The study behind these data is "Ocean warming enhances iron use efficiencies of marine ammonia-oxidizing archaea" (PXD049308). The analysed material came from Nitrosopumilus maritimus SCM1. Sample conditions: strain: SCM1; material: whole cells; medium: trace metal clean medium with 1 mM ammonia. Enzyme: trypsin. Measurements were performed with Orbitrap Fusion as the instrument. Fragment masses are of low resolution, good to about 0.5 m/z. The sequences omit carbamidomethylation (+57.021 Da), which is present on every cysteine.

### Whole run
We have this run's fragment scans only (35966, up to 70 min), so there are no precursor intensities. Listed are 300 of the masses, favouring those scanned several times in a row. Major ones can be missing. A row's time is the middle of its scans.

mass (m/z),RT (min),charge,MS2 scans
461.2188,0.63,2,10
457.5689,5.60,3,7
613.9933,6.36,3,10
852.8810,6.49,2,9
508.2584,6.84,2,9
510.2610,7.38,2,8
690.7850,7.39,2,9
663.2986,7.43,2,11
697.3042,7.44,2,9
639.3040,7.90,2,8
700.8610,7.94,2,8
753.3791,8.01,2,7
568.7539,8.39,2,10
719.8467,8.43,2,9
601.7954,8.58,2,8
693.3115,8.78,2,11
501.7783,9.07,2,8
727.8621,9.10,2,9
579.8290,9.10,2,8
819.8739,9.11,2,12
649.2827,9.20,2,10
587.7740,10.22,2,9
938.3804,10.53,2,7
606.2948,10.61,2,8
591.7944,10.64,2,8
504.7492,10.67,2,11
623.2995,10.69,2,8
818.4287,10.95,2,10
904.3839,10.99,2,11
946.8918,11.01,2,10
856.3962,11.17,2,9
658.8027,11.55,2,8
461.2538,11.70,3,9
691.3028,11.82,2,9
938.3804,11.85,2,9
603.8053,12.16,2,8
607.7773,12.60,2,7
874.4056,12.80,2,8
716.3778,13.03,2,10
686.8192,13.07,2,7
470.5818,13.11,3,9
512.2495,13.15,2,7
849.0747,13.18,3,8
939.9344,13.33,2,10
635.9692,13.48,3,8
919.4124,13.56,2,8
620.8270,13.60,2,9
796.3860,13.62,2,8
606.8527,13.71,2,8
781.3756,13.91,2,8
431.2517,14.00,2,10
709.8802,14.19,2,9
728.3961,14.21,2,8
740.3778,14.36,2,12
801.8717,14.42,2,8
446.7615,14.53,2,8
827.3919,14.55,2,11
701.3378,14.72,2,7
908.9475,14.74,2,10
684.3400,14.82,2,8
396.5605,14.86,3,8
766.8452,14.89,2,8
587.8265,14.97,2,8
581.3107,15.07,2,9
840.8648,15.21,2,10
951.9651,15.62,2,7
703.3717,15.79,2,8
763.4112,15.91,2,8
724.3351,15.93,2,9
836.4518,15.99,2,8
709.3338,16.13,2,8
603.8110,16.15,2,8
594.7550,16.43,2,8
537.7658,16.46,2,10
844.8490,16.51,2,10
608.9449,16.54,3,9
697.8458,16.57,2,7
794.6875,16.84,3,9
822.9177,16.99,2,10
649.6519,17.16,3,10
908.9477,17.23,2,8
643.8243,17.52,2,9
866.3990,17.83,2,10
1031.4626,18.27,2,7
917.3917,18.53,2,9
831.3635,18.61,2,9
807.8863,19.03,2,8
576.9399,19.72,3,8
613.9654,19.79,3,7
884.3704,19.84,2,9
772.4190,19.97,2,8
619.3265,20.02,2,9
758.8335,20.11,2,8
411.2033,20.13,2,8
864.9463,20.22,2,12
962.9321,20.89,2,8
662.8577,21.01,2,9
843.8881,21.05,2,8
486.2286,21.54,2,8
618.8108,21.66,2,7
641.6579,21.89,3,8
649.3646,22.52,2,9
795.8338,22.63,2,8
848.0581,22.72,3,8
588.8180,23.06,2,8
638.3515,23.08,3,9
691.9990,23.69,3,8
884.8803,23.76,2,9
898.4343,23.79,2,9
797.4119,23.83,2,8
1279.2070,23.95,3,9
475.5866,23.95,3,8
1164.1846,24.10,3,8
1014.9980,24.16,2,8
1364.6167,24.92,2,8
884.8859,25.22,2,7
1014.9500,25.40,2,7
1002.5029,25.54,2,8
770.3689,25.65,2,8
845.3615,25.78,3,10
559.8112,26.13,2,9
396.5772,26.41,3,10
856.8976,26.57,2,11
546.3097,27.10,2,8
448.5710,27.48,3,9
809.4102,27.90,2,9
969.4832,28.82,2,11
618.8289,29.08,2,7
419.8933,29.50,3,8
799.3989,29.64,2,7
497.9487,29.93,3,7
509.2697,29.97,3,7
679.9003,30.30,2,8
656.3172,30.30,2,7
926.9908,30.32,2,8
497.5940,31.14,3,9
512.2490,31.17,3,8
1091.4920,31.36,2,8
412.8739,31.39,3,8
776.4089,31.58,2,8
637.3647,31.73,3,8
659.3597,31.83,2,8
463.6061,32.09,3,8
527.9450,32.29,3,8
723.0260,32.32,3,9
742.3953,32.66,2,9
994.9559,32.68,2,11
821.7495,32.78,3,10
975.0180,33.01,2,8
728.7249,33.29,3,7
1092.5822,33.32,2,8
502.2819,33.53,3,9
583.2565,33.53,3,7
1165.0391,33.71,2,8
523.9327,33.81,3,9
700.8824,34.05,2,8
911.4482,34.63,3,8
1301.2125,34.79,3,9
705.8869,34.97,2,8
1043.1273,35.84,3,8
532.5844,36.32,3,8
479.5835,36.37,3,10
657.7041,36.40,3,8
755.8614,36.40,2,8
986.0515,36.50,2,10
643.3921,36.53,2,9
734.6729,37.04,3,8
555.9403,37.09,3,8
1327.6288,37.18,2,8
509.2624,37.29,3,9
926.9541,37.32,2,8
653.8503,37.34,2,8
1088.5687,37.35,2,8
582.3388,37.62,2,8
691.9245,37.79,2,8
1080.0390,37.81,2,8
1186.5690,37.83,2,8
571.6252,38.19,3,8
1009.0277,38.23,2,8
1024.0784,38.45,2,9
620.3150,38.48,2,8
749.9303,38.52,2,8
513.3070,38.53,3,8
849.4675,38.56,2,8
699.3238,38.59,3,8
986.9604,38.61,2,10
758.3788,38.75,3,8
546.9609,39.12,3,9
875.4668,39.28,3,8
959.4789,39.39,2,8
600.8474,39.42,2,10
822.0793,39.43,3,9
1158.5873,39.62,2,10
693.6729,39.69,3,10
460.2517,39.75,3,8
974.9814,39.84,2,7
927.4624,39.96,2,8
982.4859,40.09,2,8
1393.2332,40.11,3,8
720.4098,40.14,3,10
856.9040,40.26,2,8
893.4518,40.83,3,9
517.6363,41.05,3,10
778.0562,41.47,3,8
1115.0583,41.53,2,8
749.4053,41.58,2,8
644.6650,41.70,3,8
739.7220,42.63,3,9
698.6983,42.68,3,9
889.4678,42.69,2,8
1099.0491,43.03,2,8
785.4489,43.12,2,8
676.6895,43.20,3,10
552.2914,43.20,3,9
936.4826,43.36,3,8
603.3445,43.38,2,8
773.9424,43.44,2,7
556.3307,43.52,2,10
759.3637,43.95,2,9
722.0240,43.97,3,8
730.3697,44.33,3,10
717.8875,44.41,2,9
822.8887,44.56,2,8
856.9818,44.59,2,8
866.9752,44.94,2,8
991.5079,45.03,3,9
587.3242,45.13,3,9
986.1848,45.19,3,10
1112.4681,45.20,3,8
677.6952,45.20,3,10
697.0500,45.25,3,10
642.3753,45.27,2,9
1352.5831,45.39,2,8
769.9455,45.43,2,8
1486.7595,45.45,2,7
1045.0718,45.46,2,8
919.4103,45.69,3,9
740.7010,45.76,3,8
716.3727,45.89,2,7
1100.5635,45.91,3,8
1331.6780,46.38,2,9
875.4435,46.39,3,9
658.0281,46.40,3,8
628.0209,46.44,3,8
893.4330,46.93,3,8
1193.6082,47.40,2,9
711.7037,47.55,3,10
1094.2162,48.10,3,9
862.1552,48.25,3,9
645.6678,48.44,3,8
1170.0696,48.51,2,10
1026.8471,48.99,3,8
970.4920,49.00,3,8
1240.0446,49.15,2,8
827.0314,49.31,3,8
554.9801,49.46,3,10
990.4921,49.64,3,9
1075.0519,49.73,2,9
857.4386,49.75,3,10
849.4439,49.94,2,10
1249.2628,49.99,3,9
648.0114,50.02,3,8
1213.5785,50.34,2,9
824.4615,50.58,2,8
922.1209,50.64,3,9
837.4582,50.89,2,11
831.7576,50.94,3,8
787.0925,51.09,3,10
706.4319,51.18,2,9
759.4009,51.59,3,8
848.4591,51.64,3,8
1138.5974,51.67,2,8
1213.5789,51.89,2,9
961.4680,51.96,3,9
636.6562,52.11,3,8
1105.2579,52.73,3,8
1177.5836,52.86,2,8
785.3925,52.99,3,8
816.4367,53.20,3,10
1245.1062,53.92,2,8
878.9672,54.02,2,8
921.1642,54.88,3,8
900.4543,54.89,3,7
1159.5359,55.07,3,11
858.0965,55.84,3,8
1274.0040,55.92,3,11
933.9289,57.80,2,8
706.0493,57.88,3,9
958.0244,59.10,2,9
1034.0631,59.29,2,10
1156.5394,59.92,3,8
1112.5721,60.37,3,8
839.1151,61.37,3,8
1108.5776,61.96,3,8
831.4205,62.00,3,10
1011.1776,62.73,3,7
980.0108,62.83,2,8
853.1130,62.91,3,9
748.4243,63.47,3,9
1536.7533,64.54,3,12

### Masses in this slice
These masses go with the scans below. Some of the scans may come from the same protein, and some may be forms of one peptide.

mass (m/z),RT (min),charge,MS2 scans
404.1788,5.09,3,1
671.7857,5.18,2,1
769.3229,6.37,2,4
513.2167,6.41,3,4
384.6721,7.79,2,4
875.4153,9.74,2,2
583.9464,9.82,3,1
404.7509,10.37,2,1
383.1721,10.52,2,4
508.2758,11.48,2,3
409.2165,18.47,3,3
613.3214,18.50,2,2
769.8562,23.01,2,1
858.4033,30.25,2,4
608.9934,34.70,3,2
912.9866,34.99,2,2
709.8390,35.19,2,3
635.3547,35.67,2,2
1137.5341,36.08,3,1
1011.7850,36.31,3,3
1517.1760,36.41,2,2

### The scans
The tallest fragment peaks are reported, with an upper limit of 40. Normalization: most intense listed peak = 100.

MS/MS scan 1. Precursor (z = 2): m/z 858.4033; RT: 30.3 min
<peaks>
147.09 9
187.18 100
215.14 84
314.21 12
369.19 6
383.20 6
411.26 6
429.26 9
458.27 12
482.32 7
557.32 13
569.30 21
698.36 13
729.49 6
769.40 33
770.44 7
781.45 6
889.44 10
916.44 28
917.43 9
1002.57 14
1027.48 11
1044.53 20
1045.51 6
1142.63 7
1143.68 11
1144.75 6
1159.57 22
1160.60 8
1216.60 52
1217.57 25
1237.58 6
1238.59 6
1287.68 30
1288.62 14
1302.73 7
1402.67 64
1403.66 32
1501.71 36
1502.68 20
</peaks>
ID: TIVDAGDQFAECYVK [confident]
From: Adenylyl-sulfate kinase (Nmar_0023, A9A514)
Ions assigned: y1 +K at 147.09, y4 +CYV at 569.30, y5 +E at 698.36, y6 +A at 769.40, y7 +F at 916.44, y8 +Q at 1044.53, y9 +D at 1159.57, y10 +G at 1216.60, y11 +A at 1287.68, y12 +D at 1402.67, y13 +V at 1501.71, b2 +TI at 215.14, b3 +V at 314.21, b4 +D at 429.26, b6 +AG at 557.32, y8-NH3 at 1027.48, y9-NH3 at 1142.63, b4-H2O at 411.26, b5-H2O at 482.32, a2 at 187.18, y6 iso1 at 770.44, y7 iso1 at 917.43, y8 iso1 at 1045.51, y9 iso1 at 1160.60, y10 iso1 at 1217.57, y11 iso1 at 1288.62, y12 iso1 at 1403.66, y13 iso1 at 1502.68

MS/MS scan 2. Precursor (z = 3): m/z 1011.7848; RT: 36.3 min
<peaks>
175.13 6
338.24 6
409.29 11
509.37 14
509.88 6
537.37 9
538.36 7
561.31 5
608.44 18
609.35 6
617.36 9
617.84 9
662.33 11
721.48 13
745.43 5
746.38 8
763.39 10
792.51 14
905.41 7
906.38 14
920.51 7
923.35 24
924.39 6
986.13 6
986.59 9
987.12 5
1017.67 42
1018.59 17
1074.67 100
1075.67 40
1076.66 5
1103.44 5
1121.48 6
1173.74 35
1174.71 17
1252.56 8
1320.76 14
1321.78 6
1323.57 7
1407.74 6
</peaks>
ID: CGLCNSACPTMATDSSFVGPQALAQAYR [confident]
From: succinate dehydrogenase (Nmar_0261, A9A329)
Ions assigned: y1 +R at 175.13, y2 +Y at 338.24, y3 +A at 409.29, y4 +Q at 537.37, y5 +A at 608.44, y6 +L at 721.48, y7 +A at 792.51, y8 +Q at 920.51, y9 +P at 1017.67, y9++ at 509.37, y10 +G at 1074.67, y11 +V at 1173.74, y12 +F at 1320.76, y13 +S at 1407.74, b7 at 763.39, b8 +C at 923.35, b10 +PT at 1121.48, b10++ at 561.31, b11 +M at 1252.56, b12 +A at 1323.57, b12++ at 662.33, b7-H2O at 745.43, b7-NH3 at 746.38, b8-H2O at 905.41, b8-NH3 at 906.38, b10-H2O at 1103.44, y5 iso1 at 609.35, b8 iso1 at 924.39, y9 iso1 at 1018.59, y10 iso1 at 1075.67, y11 iso1 at 1174.71, y12 iso1 at 1321.78

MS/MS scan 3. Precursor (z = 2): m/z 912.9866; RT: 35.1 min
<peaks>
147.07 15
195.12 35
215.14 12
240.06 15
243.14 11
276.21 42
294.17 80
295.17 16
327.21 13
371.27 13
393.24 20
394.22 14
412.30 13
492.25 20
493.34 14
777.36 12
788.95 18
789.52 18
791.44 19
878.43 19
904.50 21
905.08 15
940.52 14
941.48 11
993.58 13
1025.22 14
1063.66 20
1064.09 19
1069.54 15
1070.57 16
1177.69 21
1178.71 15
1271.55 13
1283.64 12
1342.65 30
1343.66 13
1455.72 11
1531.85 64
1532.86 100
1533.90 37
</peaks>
ID: HGVPSAVSLVSPYLENR [probable]
From: Adenylyl-sulfate kinase (Nmar_0023, A9A514)
Ions assigned: y6 at 791.44, y7 +S at 878.43, y10 +SLV at 1177.69, y14 at 1531.85, b2 +HG at 195.12, b3 +V at 294.17, b3-H2O at 276.21, y10 iso1 at 1178.71

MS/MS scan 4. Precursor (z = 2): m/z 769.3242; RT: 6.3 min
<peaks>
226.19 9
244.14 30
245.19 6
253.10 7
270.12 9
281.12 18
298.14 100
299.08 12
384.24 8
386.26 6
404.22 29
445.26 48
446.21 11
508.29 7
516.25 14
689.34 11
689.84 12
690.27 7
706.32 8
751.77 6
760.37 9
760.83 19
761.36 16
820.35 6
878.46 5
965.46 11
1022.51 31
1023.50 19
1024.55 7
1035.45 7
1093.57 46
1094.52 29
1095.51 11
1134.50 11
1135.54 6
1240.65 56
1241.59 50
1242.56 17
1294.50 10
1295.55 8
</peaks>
ID: CHFAGSCSQVCPK [confident]
From: succinate dehydrogenase (Nmar_0261, A9A329)
Ions assigned: y2 +PK at 244.14, y3 +C at 404.22, y7 at 878.46, y8 +S at 965.46, y9 +G at 1022.51, y10 +A at 1093.57, y11 +F at 1240.65, y12++ +H at 689.34, b2 +CH at 298.14, b3 +F at 445.26, b4 +A at 516.25, b7 +GSC at 820.35, b9 +SQ at 1035.45, b10 +V at 1134.50, b11 +C at 1294.50, y2-H2O at 226.19, y3-H2O at 386.26, b2-NH3 at 281.12, a2 at 270.12, prec-H2O++ at 760.37, b3 iso1 at 446.21, y9 iso1 at 1023.50, y10 iso1 at 1094.52, b10 iso1 at 1135.54, y11 iso1 at 1241.59, b11 iso1 at 1295.55

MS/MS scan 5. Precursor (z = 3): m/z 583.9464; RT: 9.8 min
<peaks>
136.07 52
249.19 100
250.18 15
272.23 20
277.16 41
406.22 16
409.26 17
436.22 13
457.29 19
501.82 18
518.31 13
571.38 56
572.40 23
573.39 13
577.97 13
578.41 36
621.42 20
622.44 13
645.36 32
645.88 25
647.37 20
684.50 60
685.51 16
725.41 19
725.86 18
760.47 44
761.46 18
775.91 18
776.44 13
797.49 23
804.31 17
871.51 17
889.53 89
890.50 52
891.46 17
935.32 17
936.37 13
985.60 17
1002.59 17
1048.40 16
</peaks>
ID: QATCGSCGMIINGKPR [confident]
From: succinate dehydrogenase (Nmar_0261, A9A329)
Ions assigned: y2 +PR at 272.23, y4 +GK at 457.29, y5 +N at 571.38, y6 +I at 684.50, y7 +I at 797.49, y9 +GM at 985.60, y12++ +GSC at 645.36, y13++ +C at 725.41, y14++ +T at 775.91, b5 at 518.31, b12++ at 647.37, b8-H2O at 804.31, b9-H2O at 935.32, b10-H2O at 1048.40, prec-H2O+++ at 577.97, y5 iso1 at 572.40, y6 iso1 at 685.51

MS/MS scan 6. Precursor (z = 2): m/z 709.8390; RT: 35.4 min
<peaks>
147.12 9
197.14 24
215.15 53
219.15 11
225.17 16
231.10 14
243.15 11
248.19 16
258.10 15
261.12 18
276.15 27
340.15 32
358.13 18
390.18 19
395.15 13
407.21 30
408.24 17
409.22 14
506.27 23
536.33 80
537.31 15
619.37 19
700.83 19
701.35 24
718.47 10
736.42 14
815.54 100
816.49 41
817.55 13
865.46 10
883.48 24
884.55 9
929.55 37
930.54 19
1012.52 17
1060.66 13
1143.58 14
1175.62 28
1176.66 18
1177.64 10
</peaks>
ID: QFMEFTVPYEK [confident]
From: succinate dehydrogenase (Nmar_0261, A9A329)
Ions assigned: y1 +K at 147.12, y4 +PYE at 536.33, y6 +TV at 736.42, y7 +F at 883.48, y8 +E at 1012.52, b3 +QFM at 407.21, y6-H2O at 718.47, b3-NH3 at 390.18, a2 at 248.19, b2-H2O or y2-H2O at 258.10, y2 or b2 at 276.15, b7-H2O or y7-H2O at 865.46, y9 or b9 at 1143.58, prec-H2O++ at 700.83, y4 iso1 at 537.31, y7 iso1 at 884.55

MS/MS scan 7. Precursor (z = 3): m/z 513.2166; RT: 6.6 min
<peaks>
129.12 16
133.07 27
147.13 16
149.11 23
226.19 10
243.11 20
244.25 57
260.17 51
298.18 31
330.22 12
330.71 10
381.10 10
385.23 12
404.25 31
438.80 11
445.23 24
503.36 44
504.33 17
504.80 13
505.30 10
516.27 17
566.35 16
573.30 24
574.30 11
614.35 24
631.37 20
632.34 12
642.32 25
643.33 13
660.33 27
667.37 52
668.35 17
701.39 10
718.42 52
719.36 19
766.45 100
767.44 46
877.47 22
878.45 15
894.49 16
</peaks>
Same neutral mass as scan 4, at another charge and at about the same time. Recurring here: scan 4's b2, b3, b4, y2 and y3.
ID: CHFAGSCSQVCPK [confident]
From: succinate dehydrogenase (Nmar_0261, A9A329)
Ions assigned: y1 +K at 147.13, y2 +P at 244.25, y3 +C at 404.25, y4 +V at 503.36, y5 +Q at 631.37, y6 +S at 718.42, b2 +CH at 298.18, b3 +F at 445.23, b4 +A at 516.27, b5 +G at 573.30, b6 +S at 660.33, b6++ at 330.71, y2-H2O at 226.19, y5-NH3 at 614.35, y6-NH3 at 701.39, b6-H2O at 642.32, a1 at 133.07, y4 iso1 at 504.33, b5 iso1 at 574.30, b6-H2O iso1 at 643.33, y6 iso1 at 719.36

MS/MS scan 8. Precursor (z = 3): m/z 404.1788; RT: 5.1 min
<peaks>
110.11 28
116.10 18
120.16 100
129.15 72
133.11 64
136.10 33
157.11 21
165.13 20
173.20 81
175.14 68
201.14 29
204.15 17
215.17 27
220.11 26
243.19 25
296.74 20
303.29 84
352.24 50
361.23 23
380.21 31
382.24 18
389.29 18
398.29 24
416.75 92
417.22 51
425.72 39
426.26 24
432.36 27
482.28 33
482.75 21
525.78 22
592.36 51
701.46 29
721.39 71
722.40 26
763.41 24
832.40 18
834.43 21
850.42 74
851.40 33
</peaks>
ID: CSLEECEKR [confident]
From: Adenylyl-sulfate kinase (Nmar_0023, A9A514)
Ions assigned: y1 +R at 175.14, y2 +K at 303.29, y3 +E at 432.36, y4 +C at 592.36, y4++ at 296.74, y5 +E at 721.39, y6 +E at 850.42, y6++ at 425.72, y7++ +L at 482.28, y8++ +S at 525.78, y1-H2O at 157.11, y6-H2O at 832.40, a1 at 133.11, a2 at 220.11, b3 or y5++ at 361.23, prec-H2O+++ at 398.29, y5 iso1 at 722.40, y6 iso1 at 851.40

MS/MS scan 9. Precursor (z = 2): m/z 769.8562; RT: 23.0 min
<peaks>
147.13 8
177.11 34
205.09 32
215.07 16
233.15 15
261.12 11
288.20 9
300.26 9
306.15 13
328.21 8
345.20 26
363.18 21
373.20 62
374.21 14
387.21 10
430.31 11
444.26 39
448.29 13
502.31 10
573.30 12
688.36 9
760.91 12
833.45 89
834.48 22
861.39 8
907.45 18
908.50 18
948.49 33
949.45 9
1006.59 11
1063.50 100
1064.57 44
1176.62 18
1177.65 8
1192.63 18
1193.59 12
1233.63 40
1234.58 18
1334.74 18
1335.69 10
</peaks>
ID: GFTGIDDPYEAPEK [confident]
From: Adenylyl-sulfate kinase (Nmar_0023, A9A514)
Ions assigned: y1 +K at 147.13, y3 +PE at 373.20, y4 +A at 444.26, y7 +PYE at 833.45, y8 +D at 948.49, y9 +D at 1063.50, y10 +I at 1176.62, y11 +G at 1233.63, y12 +T at 1334.74, b2 +GF at 205.09, b3 +T at 306.15, b4 +G at 363.18, b3-H2O at 288.20, b4-H2O at 345.20, b7-H2O at 688.36, a2 at 177.11, a5 at 448.29, y5 or b6-H2O at 573.30, prec-H2O++ at 760.91, y3 iso1 at 374.21, y7 iso1 at 834.48, y8 iso1 at 949.45, y9 iso1 at 1064.57, y10 iso1 at 1177.65, y11 iso1 at 1234.58, y12 iso1 at 1335.69

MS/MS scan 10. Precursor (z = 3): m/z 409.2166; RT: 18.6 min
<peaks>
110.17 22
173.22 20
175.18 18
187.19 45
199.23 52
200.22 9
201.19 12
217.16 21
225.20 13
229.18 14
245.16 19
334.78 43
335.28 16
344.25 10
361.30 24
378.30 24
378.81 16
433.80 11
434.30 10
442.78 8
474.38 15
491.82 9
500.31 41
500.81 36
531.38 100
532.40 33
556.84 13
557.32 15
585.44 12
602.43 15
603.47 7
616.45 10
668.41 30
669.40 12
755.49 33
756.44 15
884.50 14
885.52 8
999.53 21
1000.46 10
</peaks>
ID: IIDESHGIWR [confident]
From: succinate dehydrogenase (Nmar_0261, A9A329)
Ions assigned: y1 +R at 175.18, y2 +W at 361.30, y3 +I at 474.38, y4 +G at 531.38, y5 +H at 668.41, y5++ at 334.78, y6 +S at 755.49, y6++ at 378.30, y7 +E at 884.50, y7++ at 442.78, y8 +D at 999.53, y8++ at 500.31, y9++ +I at 556.84, y2-NH3 at 344.25, a2 at 199.23, H immonium at 110.17, y4 iso1 at 532.40, y5 iso1 at 669.40, y6 iso1 at 756.44, y7 iso1 at 885.52, y8 iso1 at 1000.46

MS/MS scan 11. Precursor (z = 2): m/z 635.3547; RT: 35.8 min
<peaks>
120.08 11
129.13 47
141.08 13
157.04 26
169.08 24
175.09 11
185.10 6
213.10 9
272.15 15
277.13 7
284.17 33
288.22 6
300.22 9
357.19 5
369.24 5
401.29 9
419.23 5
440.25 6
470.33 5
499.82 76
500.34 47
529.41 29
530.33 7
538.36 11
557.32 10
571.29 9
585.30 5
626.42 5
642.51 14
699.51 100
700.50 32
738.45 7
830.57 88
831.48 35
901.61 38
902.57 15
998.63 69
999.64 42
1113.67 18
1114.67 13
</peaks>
ID: GVDPAMGIQLLR [confident]
From: succinate dehydrogenase (Nmar_0261, A9A329)
Ions assigned: y1 +R at 175.09, y2 +L at 288.22, y3 +L at 401.29, y4 +Q at 529.41, y5 +I at 642.51, y6 +G at 699.51, y7 +M at 830.57, y8 +A at 901.61, y9 +P at 998.63, y9++ at 499.82, y10 +D at 1113.67, y10++ at 557.32, b2 +GV at 157.04, b3 +D at 272.15, b4 +P at 369.24, b5 +A at 440.25, b6 +M at 571.29, a2 at 129.13, prec-H2O++ at 626.42, y4 iso1 at 530.33, y6 iso1 at 700.50, y7 iso1 at 831.48, y8 iso1 at 902.57, y9 iso1 at 999.64, y10 iso1 at 1114.67

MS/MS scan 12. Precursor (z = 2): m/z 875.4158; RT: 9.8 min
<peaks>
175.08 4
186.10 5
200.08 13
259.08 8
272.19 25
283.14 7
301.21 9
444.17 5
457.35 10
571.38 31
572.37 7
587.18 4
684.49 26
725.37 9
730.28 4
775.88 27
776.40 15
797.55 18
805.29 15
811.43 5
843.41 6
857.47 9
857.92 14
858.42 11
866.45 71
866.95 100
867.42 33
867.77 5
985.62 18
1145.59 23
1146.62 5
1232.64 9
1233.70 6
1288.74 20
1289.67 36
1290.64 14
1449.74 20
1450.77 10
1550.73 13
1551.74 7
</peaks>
The same neutral mass as scan 5, at another charge and at about the same time. Recurring here: that scan's y2, y4, y5, y6, y7, y9, y13++ and y14++.
ID: QATCGSCGMIINGKPR [confident]
From: succinate dehydrogenase (Nmar_0261, A9A329)
Ions assigned: y1 +R at 175.08, y2 +P at 272.19, y4 +GK at 457.35, y5 +N at 571.38, y6 +I at 684.49, y7 +I at 797.55, y9 +GM at 985.62, y10 +C at 1145.59, y11 +S at 1232.64, y12 +G at 1289.67, y13 +C at 1449.74, y13++ at 725.37, y14 +T at 1550.73, y14++ at 775.88, y15++ +A at 811.43, b2 +QA at 200.08, b3 +T at 301.21, b3-H2O at 283.14, b4-NH3 at 444.17, b6-H2O at 587.18, b8-NH3 at 805.29, prec-H2O++ at 866.45, y5 iso1 at 572.37, y10 iso1 at 1146.62, y11 iso1 at 1233.70, y12 iso1 at 1290.64, y13 iso1 at 1450.77, y14 iso1 at 1551.74

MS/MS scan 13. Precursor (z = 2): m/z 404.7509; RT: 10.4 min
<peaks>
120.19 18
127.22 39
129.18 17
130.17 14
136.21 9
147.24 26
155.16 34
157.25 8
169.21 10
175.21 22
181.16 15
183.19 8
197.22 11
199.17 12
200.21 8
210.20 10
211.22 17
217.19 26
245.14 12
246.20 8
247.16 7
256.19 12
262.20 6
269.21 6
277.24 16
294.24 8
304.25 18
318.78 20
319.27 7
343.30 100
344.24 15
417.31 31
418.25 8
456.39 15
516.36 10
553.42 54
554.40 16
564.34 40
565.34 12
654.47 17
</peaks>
ID: GPTPLPVK [confident]
From: Small ribosomal subunit protein uS10 (rps10, A9A3J7)
Ions assigned: y1 +K at 147.24, y2 +V at 246.20, y3 +P at 343.30, y4 +L at 456.39, y5 +P at 553.42, y5++ at 277.24, y6 +T at 654.47, b2 +GP at 155.16, b3 +T at 256.19, y1-H2O at 129.18, a2 at 127.22, y5 iso1 at 554.40

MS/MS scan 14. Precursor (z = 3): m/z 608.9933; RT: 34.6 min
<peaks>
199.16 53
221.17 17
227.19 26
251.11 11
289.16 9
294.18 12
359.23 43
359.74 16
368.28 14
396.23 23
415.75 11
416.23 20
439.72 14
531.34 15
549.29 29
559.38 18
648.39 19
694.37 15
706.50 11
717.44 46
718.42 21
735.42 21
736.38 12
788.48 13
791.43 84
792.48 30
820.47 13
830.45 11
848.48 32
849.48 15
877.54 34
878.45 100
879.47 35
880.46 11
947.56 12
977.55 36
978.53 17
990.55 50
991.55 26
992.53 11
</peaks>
Same neutral mass as scan 3, in a different charge state and at about the same time. The peaks in common include that scan's b3, y6 and y7.
ID: HGVPSAVSLVSPYLENR [confident]
From: Adenylyl-sulfate kinase (Nmar_0023, A9A514)
Ions assigned: y2 +NR at 289.16, y4 +LE at 531.34, y5 +Y at 694.37, y6 +P at 791.43, y6++ at 396.23, y7 +S at 878.45, y7++ at 439.72, y8 +V at 977.55, b3 +HGV at 294.18, b6 +PSA at 549.29, b7 +V at 648.39, b8 +S at 735.42, b8++ at 368.28, b9 +L at 848.48, b10 +V at 947.56, b8-H2O++ at 359.23, b9-H2O at 830.45, b9-H2O++ at 415.75, b8 iso1 at 736.38, y6 iso1 at 792.48, b9 iso1 at 849.48, y7 iso1 at 879.47, y8 iso1 at 978.53

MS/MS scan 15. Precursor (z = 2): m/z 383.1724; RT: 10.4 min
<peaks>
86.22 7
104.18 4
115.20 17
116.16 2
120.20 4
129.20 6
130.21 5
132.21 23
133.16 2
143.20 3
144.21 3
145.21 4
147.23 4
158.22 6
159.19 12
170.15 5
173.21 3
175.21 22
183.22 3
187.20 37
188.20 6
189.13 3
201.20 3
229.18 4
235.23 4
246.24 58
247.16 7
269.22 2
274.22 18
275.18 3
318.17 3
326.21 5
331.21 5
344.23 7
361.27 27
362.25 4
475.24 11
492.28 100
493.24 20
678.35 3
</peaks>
ID: SADDTTR [probable]
From: Transcription factor TFIIB cyclin-related (Nmar_1341, A9A2J8)
Ions assigned: y1 +R at 175.21, y4 +DTT at 492.28, y6 +AD at 678.35, b2 +SA at 159.19, b3 +D at 274.22, y1-NH3 at 158.22, y4-NH3 at 475.24, a3 at 246.24, a4 at 361.27, y4 iso1 at 493.24

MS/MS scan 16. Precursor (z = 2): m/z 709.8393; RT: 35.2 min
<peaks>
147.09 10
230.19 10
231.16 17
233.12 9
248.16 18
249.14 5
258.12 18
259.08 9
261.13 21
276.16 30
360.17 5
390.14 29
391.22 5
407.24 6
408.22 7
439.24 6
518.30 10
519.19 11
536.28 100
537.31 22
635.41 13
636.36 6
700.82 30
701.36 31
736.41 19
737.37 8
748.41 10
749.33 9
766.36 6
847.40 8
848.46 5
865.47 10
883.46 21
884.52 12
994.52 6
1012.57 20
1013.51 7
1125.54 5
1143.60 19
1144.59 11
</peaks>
The same precursor as scan 6 and at about the same time. Shared peaks include scan 6's b3, y1, y6 and y8.
ID: QFMEFTVPYEK [confident]
From: succinate dehydrogenase (Nmar_0261, A9A329)
Ions assigned: y1 +K at 147.09, y3 +YE at 439.24, y5 +VP at 635.41, y6 +T at 736.41, y8 +EF at 1012.57, b3 +QFM at 407.24, y8-H2O at 994.52, b2-H2O at 258.12, b3-NH3 at 390.14, b4-NH3 at 519.19, b6-H2O at 766.36, a2 at 248.16, y2 or b2 at 276.16, y4-H2O or b4-H2O at 518.30, y4 or b4 at 536.28, b7-H2O or y7-H2O at 865.47, y7 or b7 at 883.46, y9 or b9 at 1143.60, prec-H2O++ at 700.82, b3-NH3 iso1 at 391.22, y5 iso1 at 636.36, y6 iso1 at 737.37, y8 iso1 at 1013.51

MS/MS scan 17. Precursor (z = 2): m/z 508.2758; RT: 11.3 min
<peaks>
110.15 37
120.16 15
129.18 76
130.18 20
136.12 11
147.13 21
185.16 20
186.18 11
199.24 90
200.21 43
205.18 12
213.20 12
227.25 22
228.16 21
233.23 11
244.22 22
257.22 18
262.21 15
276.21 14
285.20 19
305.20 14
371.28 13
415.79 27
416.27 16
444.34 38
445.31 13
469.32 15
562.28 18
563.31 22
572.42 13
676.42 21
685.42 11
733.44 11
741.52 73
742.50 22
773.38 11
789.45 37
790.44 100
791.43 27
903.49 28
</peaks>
ID: IININADDK [confident]
From: Small ribosomal subunit protein uS10 (rps10, A9A3J7)
Ions assigned: y1 +K at 147.13, y2 +D at 262.21, y5 +NAD at 562.28, y7 +NI at 789.45, b2 +II at 227.25, y1-H2O at 129.18, y2-H2O at 244.22, a2 at 199.24

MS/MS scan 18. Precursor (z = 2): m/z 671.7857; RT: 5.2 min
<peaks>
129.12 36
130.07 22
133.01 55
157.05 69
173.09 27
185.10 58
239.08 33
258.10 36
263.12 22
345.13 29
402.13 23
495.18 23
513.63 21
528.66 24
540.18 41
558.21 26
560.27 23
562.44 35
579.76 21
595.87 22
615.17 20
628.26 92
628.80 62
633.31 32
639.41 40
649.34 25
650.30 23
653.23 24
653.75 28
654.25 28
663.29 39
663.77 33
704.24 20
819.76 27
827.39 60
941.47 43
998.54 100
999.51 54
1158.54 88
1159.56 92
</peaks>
ID: SPCGNGTETYEK [confident]
From: Small ribosomal subunit protein uS10 (rps10, A9A3J7)
Ions assigned: y4 at 540.18, y7 +GTE at 827.39, y8 +N at 941.47, y9 +G at 998.54, y10 +C at 1158.54, y10++ at 579.76, y11++ +P at 628.26, b2 +SP at 185.10, b3 +C at 345.13, b4 +G at 402.13, y1-H2O at 129.12, a2 at 157.05, y9 iso1 at 999.51

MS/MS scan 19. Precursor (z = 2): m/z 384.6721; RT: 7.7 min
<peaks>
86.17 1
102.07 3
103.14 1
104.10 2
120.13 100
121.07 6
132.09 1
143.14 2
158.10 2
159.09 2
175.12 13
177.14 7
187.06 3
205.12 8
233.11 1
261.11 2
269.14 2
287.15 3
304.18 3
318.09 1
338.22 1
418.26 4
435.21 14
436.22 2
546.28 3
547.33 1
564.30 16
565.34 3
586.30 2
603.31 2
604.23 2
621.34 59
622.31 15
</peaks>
ID: no reliable match

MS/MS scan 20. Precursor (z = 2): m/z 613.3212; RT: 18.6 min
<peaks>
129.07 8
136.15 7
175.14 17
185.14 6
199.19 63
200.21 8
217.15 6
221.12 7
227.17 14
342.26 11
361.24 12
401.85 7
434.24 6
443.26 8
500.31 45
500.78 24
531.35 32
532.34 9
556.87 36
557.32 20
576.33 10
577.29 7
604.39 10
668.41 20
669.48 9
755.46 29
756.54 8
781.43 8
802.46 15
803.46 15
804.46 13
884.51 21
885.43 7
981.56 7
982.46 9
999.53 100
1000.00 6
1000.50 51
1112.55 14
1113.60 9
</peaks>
Same neutral mass as scan 10, in a different charge state and at about the same time. Recurring here: scan 10's y2, y4, y5, y6, y7, y8, y8++ and y9++.
ID: IIDESHGIWR [confident]
From: succinate dehydrogenase (Nmar_0261, A9A329)
Ions assigned: y1 +R at 175.14, y2 +W at 361.24, y4 +GI at 531.35, y5 +H at 668.41, y6 +S at 755.46, y7 +E at 884.51, y8 +D at 999.53, y8++ at 500.31, y9 +I at 1112.55, y9++ at 556.87, b2 +II at 227.17, b3 +D at 342.26, y8-H2O at 981.56, y8-NH3 at 982.46, a2 at 199.19, a4 at 443.26, prec-H2O++ at 604.39, y4 iso1 at 532.34, y5 iso1 at 669.48, y6 iso1 at 756.54, y7 iso1 at 885.43, y9 iso1 at 1113.60

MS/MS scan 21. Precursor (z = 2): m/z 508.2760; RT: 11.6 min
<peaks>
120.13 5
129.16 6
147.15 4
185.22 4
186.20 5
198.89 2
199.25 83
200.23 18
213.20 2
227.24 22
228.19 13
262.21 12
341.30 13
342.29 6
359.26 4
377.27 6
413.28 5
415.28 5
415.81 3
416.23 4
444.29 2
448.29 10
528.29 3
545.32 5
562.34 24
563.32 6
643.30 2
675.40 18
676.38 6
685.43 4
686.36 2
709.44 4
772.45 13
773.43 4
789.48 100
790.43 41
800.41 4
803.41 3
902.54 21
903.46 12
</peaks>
Same precursor as scan 17 and at about the same time. Shared peaks include that scan's b2, y1, y2, y5 and y7.
ID: IININADDK [confident]
From: Small ribosomal subunit protein uS10 (rps10, A9A3J7)
Ions assigned: y1 +K at 147.15, y2 +D at 262.21, y3 +D at 377.27, y4 +A at 448.29, y5 +N at 562.34, y6 +I at 675.40, y7 +N at 789.48, y8 +I at 902.54, b2 +II at 227.24, b3 +N at 341.30, y1-H2O at 129.16, y3-H2O at 359.26, y5-NH3 at 545.32, y7-NH3 at 772.45, a2 at 199.25, y5 iso1 at 563.32, y6 iso1 at 676.38, y7-NH3 iso1 at 773.43, y7 iso1 at 790.43, y8 iso1 at 903.46

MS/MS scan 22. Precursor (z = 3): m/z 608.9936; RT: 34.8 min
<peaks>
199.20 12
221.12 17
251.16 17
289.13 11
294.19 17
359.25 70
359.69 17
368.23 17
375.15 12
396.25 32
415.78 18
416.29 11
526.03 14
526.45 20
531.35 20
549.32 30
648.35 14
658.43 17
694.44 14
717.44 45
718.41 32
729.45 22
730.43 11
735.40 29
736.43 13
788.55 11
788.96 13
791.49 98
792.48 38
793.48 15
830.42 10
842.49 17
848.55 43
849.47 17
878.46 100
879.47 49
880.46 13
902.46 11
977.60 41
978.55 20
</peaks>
The same neutral mass as scan 3, in a different charge state and at about the same time. Recurring here: scan 3's b3, y6 and y7.
ID: HGVPSAVSLVSPYLENR [confident]
From: Adenylyl-sulfate kinase (Nmar_0023, A9A514)
Ions assigned: y2 +NR at 289.13, y4 +LE at 531.35, y5 +Y at 694.44, y6 +P at 791.49, y6++ at 396.25, y7 +S at 878.46, y8 +V at 977.60, b3 +HGV at 294.19, b6 +PSA at 549.32, b7 +V at 648.35, b8 +S at 735.40, b8++ at 368.23, b9 +L at 848.55, b8-H2O++ at 359.25, b9-H2O++ at 415.78, b8-H2O or y13++ at 717.44, b8 iso1 at 736.43, y6 iso1 at 792.48, b9 iso1 at 849.47, y7 iso1 at 879.47, y8 iso1 at 978.55

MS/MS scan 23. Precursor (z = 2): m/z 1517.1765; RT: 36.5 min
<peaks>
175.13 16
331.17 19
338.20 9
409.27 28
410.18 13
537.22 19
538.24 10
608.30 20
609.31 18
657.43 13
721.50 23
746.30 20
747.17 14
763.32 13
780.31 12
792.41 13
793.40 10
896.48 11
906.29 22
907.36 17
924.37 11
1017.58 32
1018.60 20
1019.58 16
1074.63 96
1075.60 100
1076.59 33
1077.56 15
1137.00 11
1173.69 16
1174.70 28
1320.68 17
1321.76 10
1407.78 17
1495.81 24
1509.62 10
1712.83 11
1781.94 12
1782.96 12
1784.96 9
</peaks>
Same neutral mass as scan 2, in a different charge state and at about the same time. Recurring here: that scan's y5, y6, y7, y9, y10, y11, y12 and y13.
ID: CGLCNSACPTMATDSSFVGPQALAQAYR [confident]
From: succinate dehydrogenase (Nmar_0261, A9A329)
Ions assigned: y1 +R at 175.13, y2 +Y at 338.20, y3 +A at 409.27, y4 +Q at 537.22, y5 +A at 608.30, y6 +L at 721.50, y7 +A at 792.41, y9 +PQ at 1017.58, y10 +G at 1074.63, y11 +V at 1173.69, y12 +F at 1320.68, y13 +S at 1407.78, y17 at 1781.94, b3 +CGL at 331.17, b7 at 763.32, b7-NH3 at 746.30, b8-NH3 at 906.29, y9 iso1 at 1018.60, y12 iso1 at 1321.76, y17 iso1 at 1782.96

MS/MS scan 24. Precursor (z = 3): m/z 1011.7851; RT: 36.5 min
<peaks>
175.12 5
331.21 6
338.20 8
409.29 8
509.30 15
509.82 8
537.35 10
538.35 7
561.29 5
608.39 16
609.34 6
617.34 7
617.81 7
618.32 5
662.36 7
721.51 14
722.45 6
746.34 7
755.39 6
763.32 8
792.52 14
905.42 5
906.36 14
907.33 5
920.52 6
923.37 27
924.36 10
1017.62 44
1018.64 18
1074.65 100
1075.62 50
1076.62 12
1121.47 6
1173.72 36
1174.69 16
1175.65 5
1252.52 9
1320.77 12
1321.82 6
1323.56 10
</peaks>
Same precursor as scan 2 and at about the same time. Shared peaks include scan 2's y6, y7, y8, y9, y9++, y10, y11 and y12.
ID: CGLCNSACPTMATDSSFVGPQALAQAYR [confident]
From: succinate dehydrogenase (Nmar_0261, A9A329)
Ions assigned: y1 +R at 175.12, y2 +Y at 338.20, y3 +A at 409.29, y4 +Q at 537.35, y5 +A at 608.39, y6 +L at 721.51, y7 +A at 792.52, y8 +Q at 920.52, y9 +P at 1017.62, y9++ at 509.30, y10 +G at 1074.65, y11 +V at 1173.72, y12 +F at 1320.77, b3 +CGL at 331.21, b7 at 763.32, b8 +C at 923.37, b10 +PT at 1121.47, b10++ at 561.29, b11 +M at 1252.52, b12 +A at 1323.56, b12++ at 662.36, b7-NH3 at 746.34, b8-H2O at 905.42, b8-NH3 at 906.36, y5 iso1 at 609.34, y6 iso1 at 722.45, b8-NH3 iso1 at 907.33, b8 iso1 at 924.36, y9 iso1 at 1018.64, y10 iso1 at 1075.62, y11 iso1 at 1174.69, y12 iso1 at 1321.82

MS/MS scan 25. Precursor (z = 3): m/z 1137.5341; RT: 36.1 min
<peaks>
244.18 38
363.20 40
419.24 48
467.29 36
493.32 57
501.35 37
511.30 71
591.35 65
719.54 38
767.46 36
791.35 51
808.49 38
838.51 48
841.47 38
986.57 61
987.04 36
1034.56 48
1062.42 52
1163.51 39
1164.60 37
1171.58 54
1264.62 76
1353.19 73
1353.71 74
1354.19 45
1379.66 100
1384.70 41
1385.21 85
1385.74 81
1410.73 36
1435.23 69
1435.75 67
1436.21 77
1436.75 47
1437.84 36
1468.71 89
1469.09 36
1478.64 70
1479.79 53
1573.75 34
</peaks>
ID: GFTGIDDPYEAPEKADLIVDTENESLGDSANK [probable]
From: Adenylyl-sulfate kinase (Nmar_0023, A9A514)
Ions assigned: y4 at 419.24, y8 at 791.35, y10 +NE at 1034.56, y11 +E at 1163.51, y12 +T at 1264.62, y13 +D at 1379.66, y14 +V at 1478.64, y25++ at 1353.19, b4 at 363.20, y6 or b6 at 591.35, y26++ or b26++ at 1410.73, b15-H2O or y15-H2O at 1573.75, y14 iso1 at 1479.79

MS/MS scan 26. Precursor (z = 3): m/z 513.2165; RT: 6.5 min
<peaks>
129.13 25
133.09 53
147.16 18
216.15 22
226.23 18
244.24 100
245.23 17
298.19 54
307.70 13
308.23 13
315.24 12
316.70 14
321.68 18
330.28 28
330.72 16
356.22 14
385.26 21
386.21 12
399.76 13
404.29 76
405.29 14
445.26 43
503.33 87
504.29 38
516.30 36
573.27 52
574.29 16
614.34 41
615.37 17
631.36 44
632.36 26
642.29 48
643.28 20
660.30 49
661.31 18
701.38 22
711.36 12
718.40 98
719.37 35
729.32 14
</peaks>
Same precursor as scan 7 and at about the same time. Shared peaks include scan 7's b6, b6++, y1, y2, y3, y4, y5 and y6.
ID: CHFAGSCSQVCPK [confident]
From: succinate dehydrogenase (Nmar_0261, A9A329)
Ions assigned: y1 +K at 147.16, y2 +P at 244.24, y3 +C at 404.29, y4 +V at 503.33, y5 +Q at 631.36, y6 +S at 718.40, b2 +CH at 298.19, b3 +F at 445.26, b4 +A at 516.30, b5 +G at 573.27, b6 +S at 660.30, b6++ at 330.72, y1-H2O at 129.13, y2-H2O at 226.23, y6-NH3 at 701.38, b6-H2O++ at 321.68, a1 at 133.09, y3 iso1 at 405.29, y4 iso1 at 504.29, b5 iso1 at 574.29, b6 iso1 at 661.31, y6 iso1 at 719.37

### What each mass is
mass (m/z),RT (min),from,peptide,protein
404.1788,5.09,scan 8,CSLEECEKR,Adenylyl-sulfate kinase (A9A514)
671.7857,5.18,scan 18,SPCGNGTETYEK,rps10
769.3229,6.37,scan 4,CHFAGSCSQVCPK,succinate dehydrogenase (A9A329)
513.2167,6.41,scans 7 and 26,CHFAGSCSQVCPK,succinate dehydrogenase (A9A329)
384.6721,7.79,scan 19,no label,-
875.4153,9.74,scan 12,QATCGSCGMIINGKPR,succinate dehydrogenase (A9A329)
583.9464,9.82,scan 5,QATCGSCGMIINGKPR,succinate dehydrogenase (A9A329)
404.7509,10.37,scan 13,GPTPLPVK,rps10
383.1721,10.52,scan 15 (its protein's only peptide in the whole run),SADDTTR,Transcription factor TFIIB cyclin-related (A9A2J8) (rests on one peptide)
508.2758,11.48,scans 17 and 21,IININADDK,rps10
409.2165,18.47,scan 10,IIDESHGIWR,succinate dehydrogenase (A9A329)
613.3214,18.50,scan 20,IIDESHGIWR,succinate dehydrogenase (A9A329)
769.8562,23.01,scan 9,GFTGIDDPYEAPEK,Adenylyl-sulfate kinase (A9A514)
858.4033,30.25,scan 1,TIVDAGDQFAECYVK,Adenylyl-sulfate kinase (A9A514)
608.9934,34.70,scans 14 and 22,HGVPSAVSLVSPYLENR,Adenylyl-sulfate kinase (A9A514)
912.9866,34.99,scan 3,HGVPSAVSLVSPYLENR,Adenylyl-sulfate kinase (A9A514)
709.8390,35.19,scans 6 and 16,QFMEFTVPYEK,succinate dehydrogenase (A9A329)
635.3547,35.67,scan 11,GVDPAMGIQLLR,succinate dehydrogenase (A9A329)
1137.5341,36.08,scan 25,GFTGIDDPYEAPEKADLIVDTENESLGDSANK,Adenylyl-sulfate kinase (A9A514)
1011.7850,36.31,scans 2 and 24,CGLCNSACPTMATDSSFVGPQALAQAYR,succinate dehydrogenase (A9A329)
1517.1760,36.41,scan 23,CGLCNSACPTMATDSSFVGPQALAQAYR,succinate dehydrogenase (A9A329)

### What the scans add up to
- Scans 1, 3, 8, 9, 14, 22 and 25: 5 peptides of Adenylyl-sulfate kinase (Nmar_0023, A9A514). These scans cover residues 77-93, 98-121 and 137-168 of its 179 residues.
- Scans 2, 4, 5, 6, 7, 10, 11, 12, 16, 20, 23, 24 and 26: 6 peptides of succinate dehydrogenase (Nmar_0261, A9A329). These scans cover residues 32-42, 69-84, 164-191 and 207-241 of its 249 residues.
- Scans 13, 17, 18 and 21: 3 peptides of Small ribosomal subunit protein uS10 (rps10, A9A3J7). These scans cover residues 37-44, 53-64 and 73-81 of its 102 residues.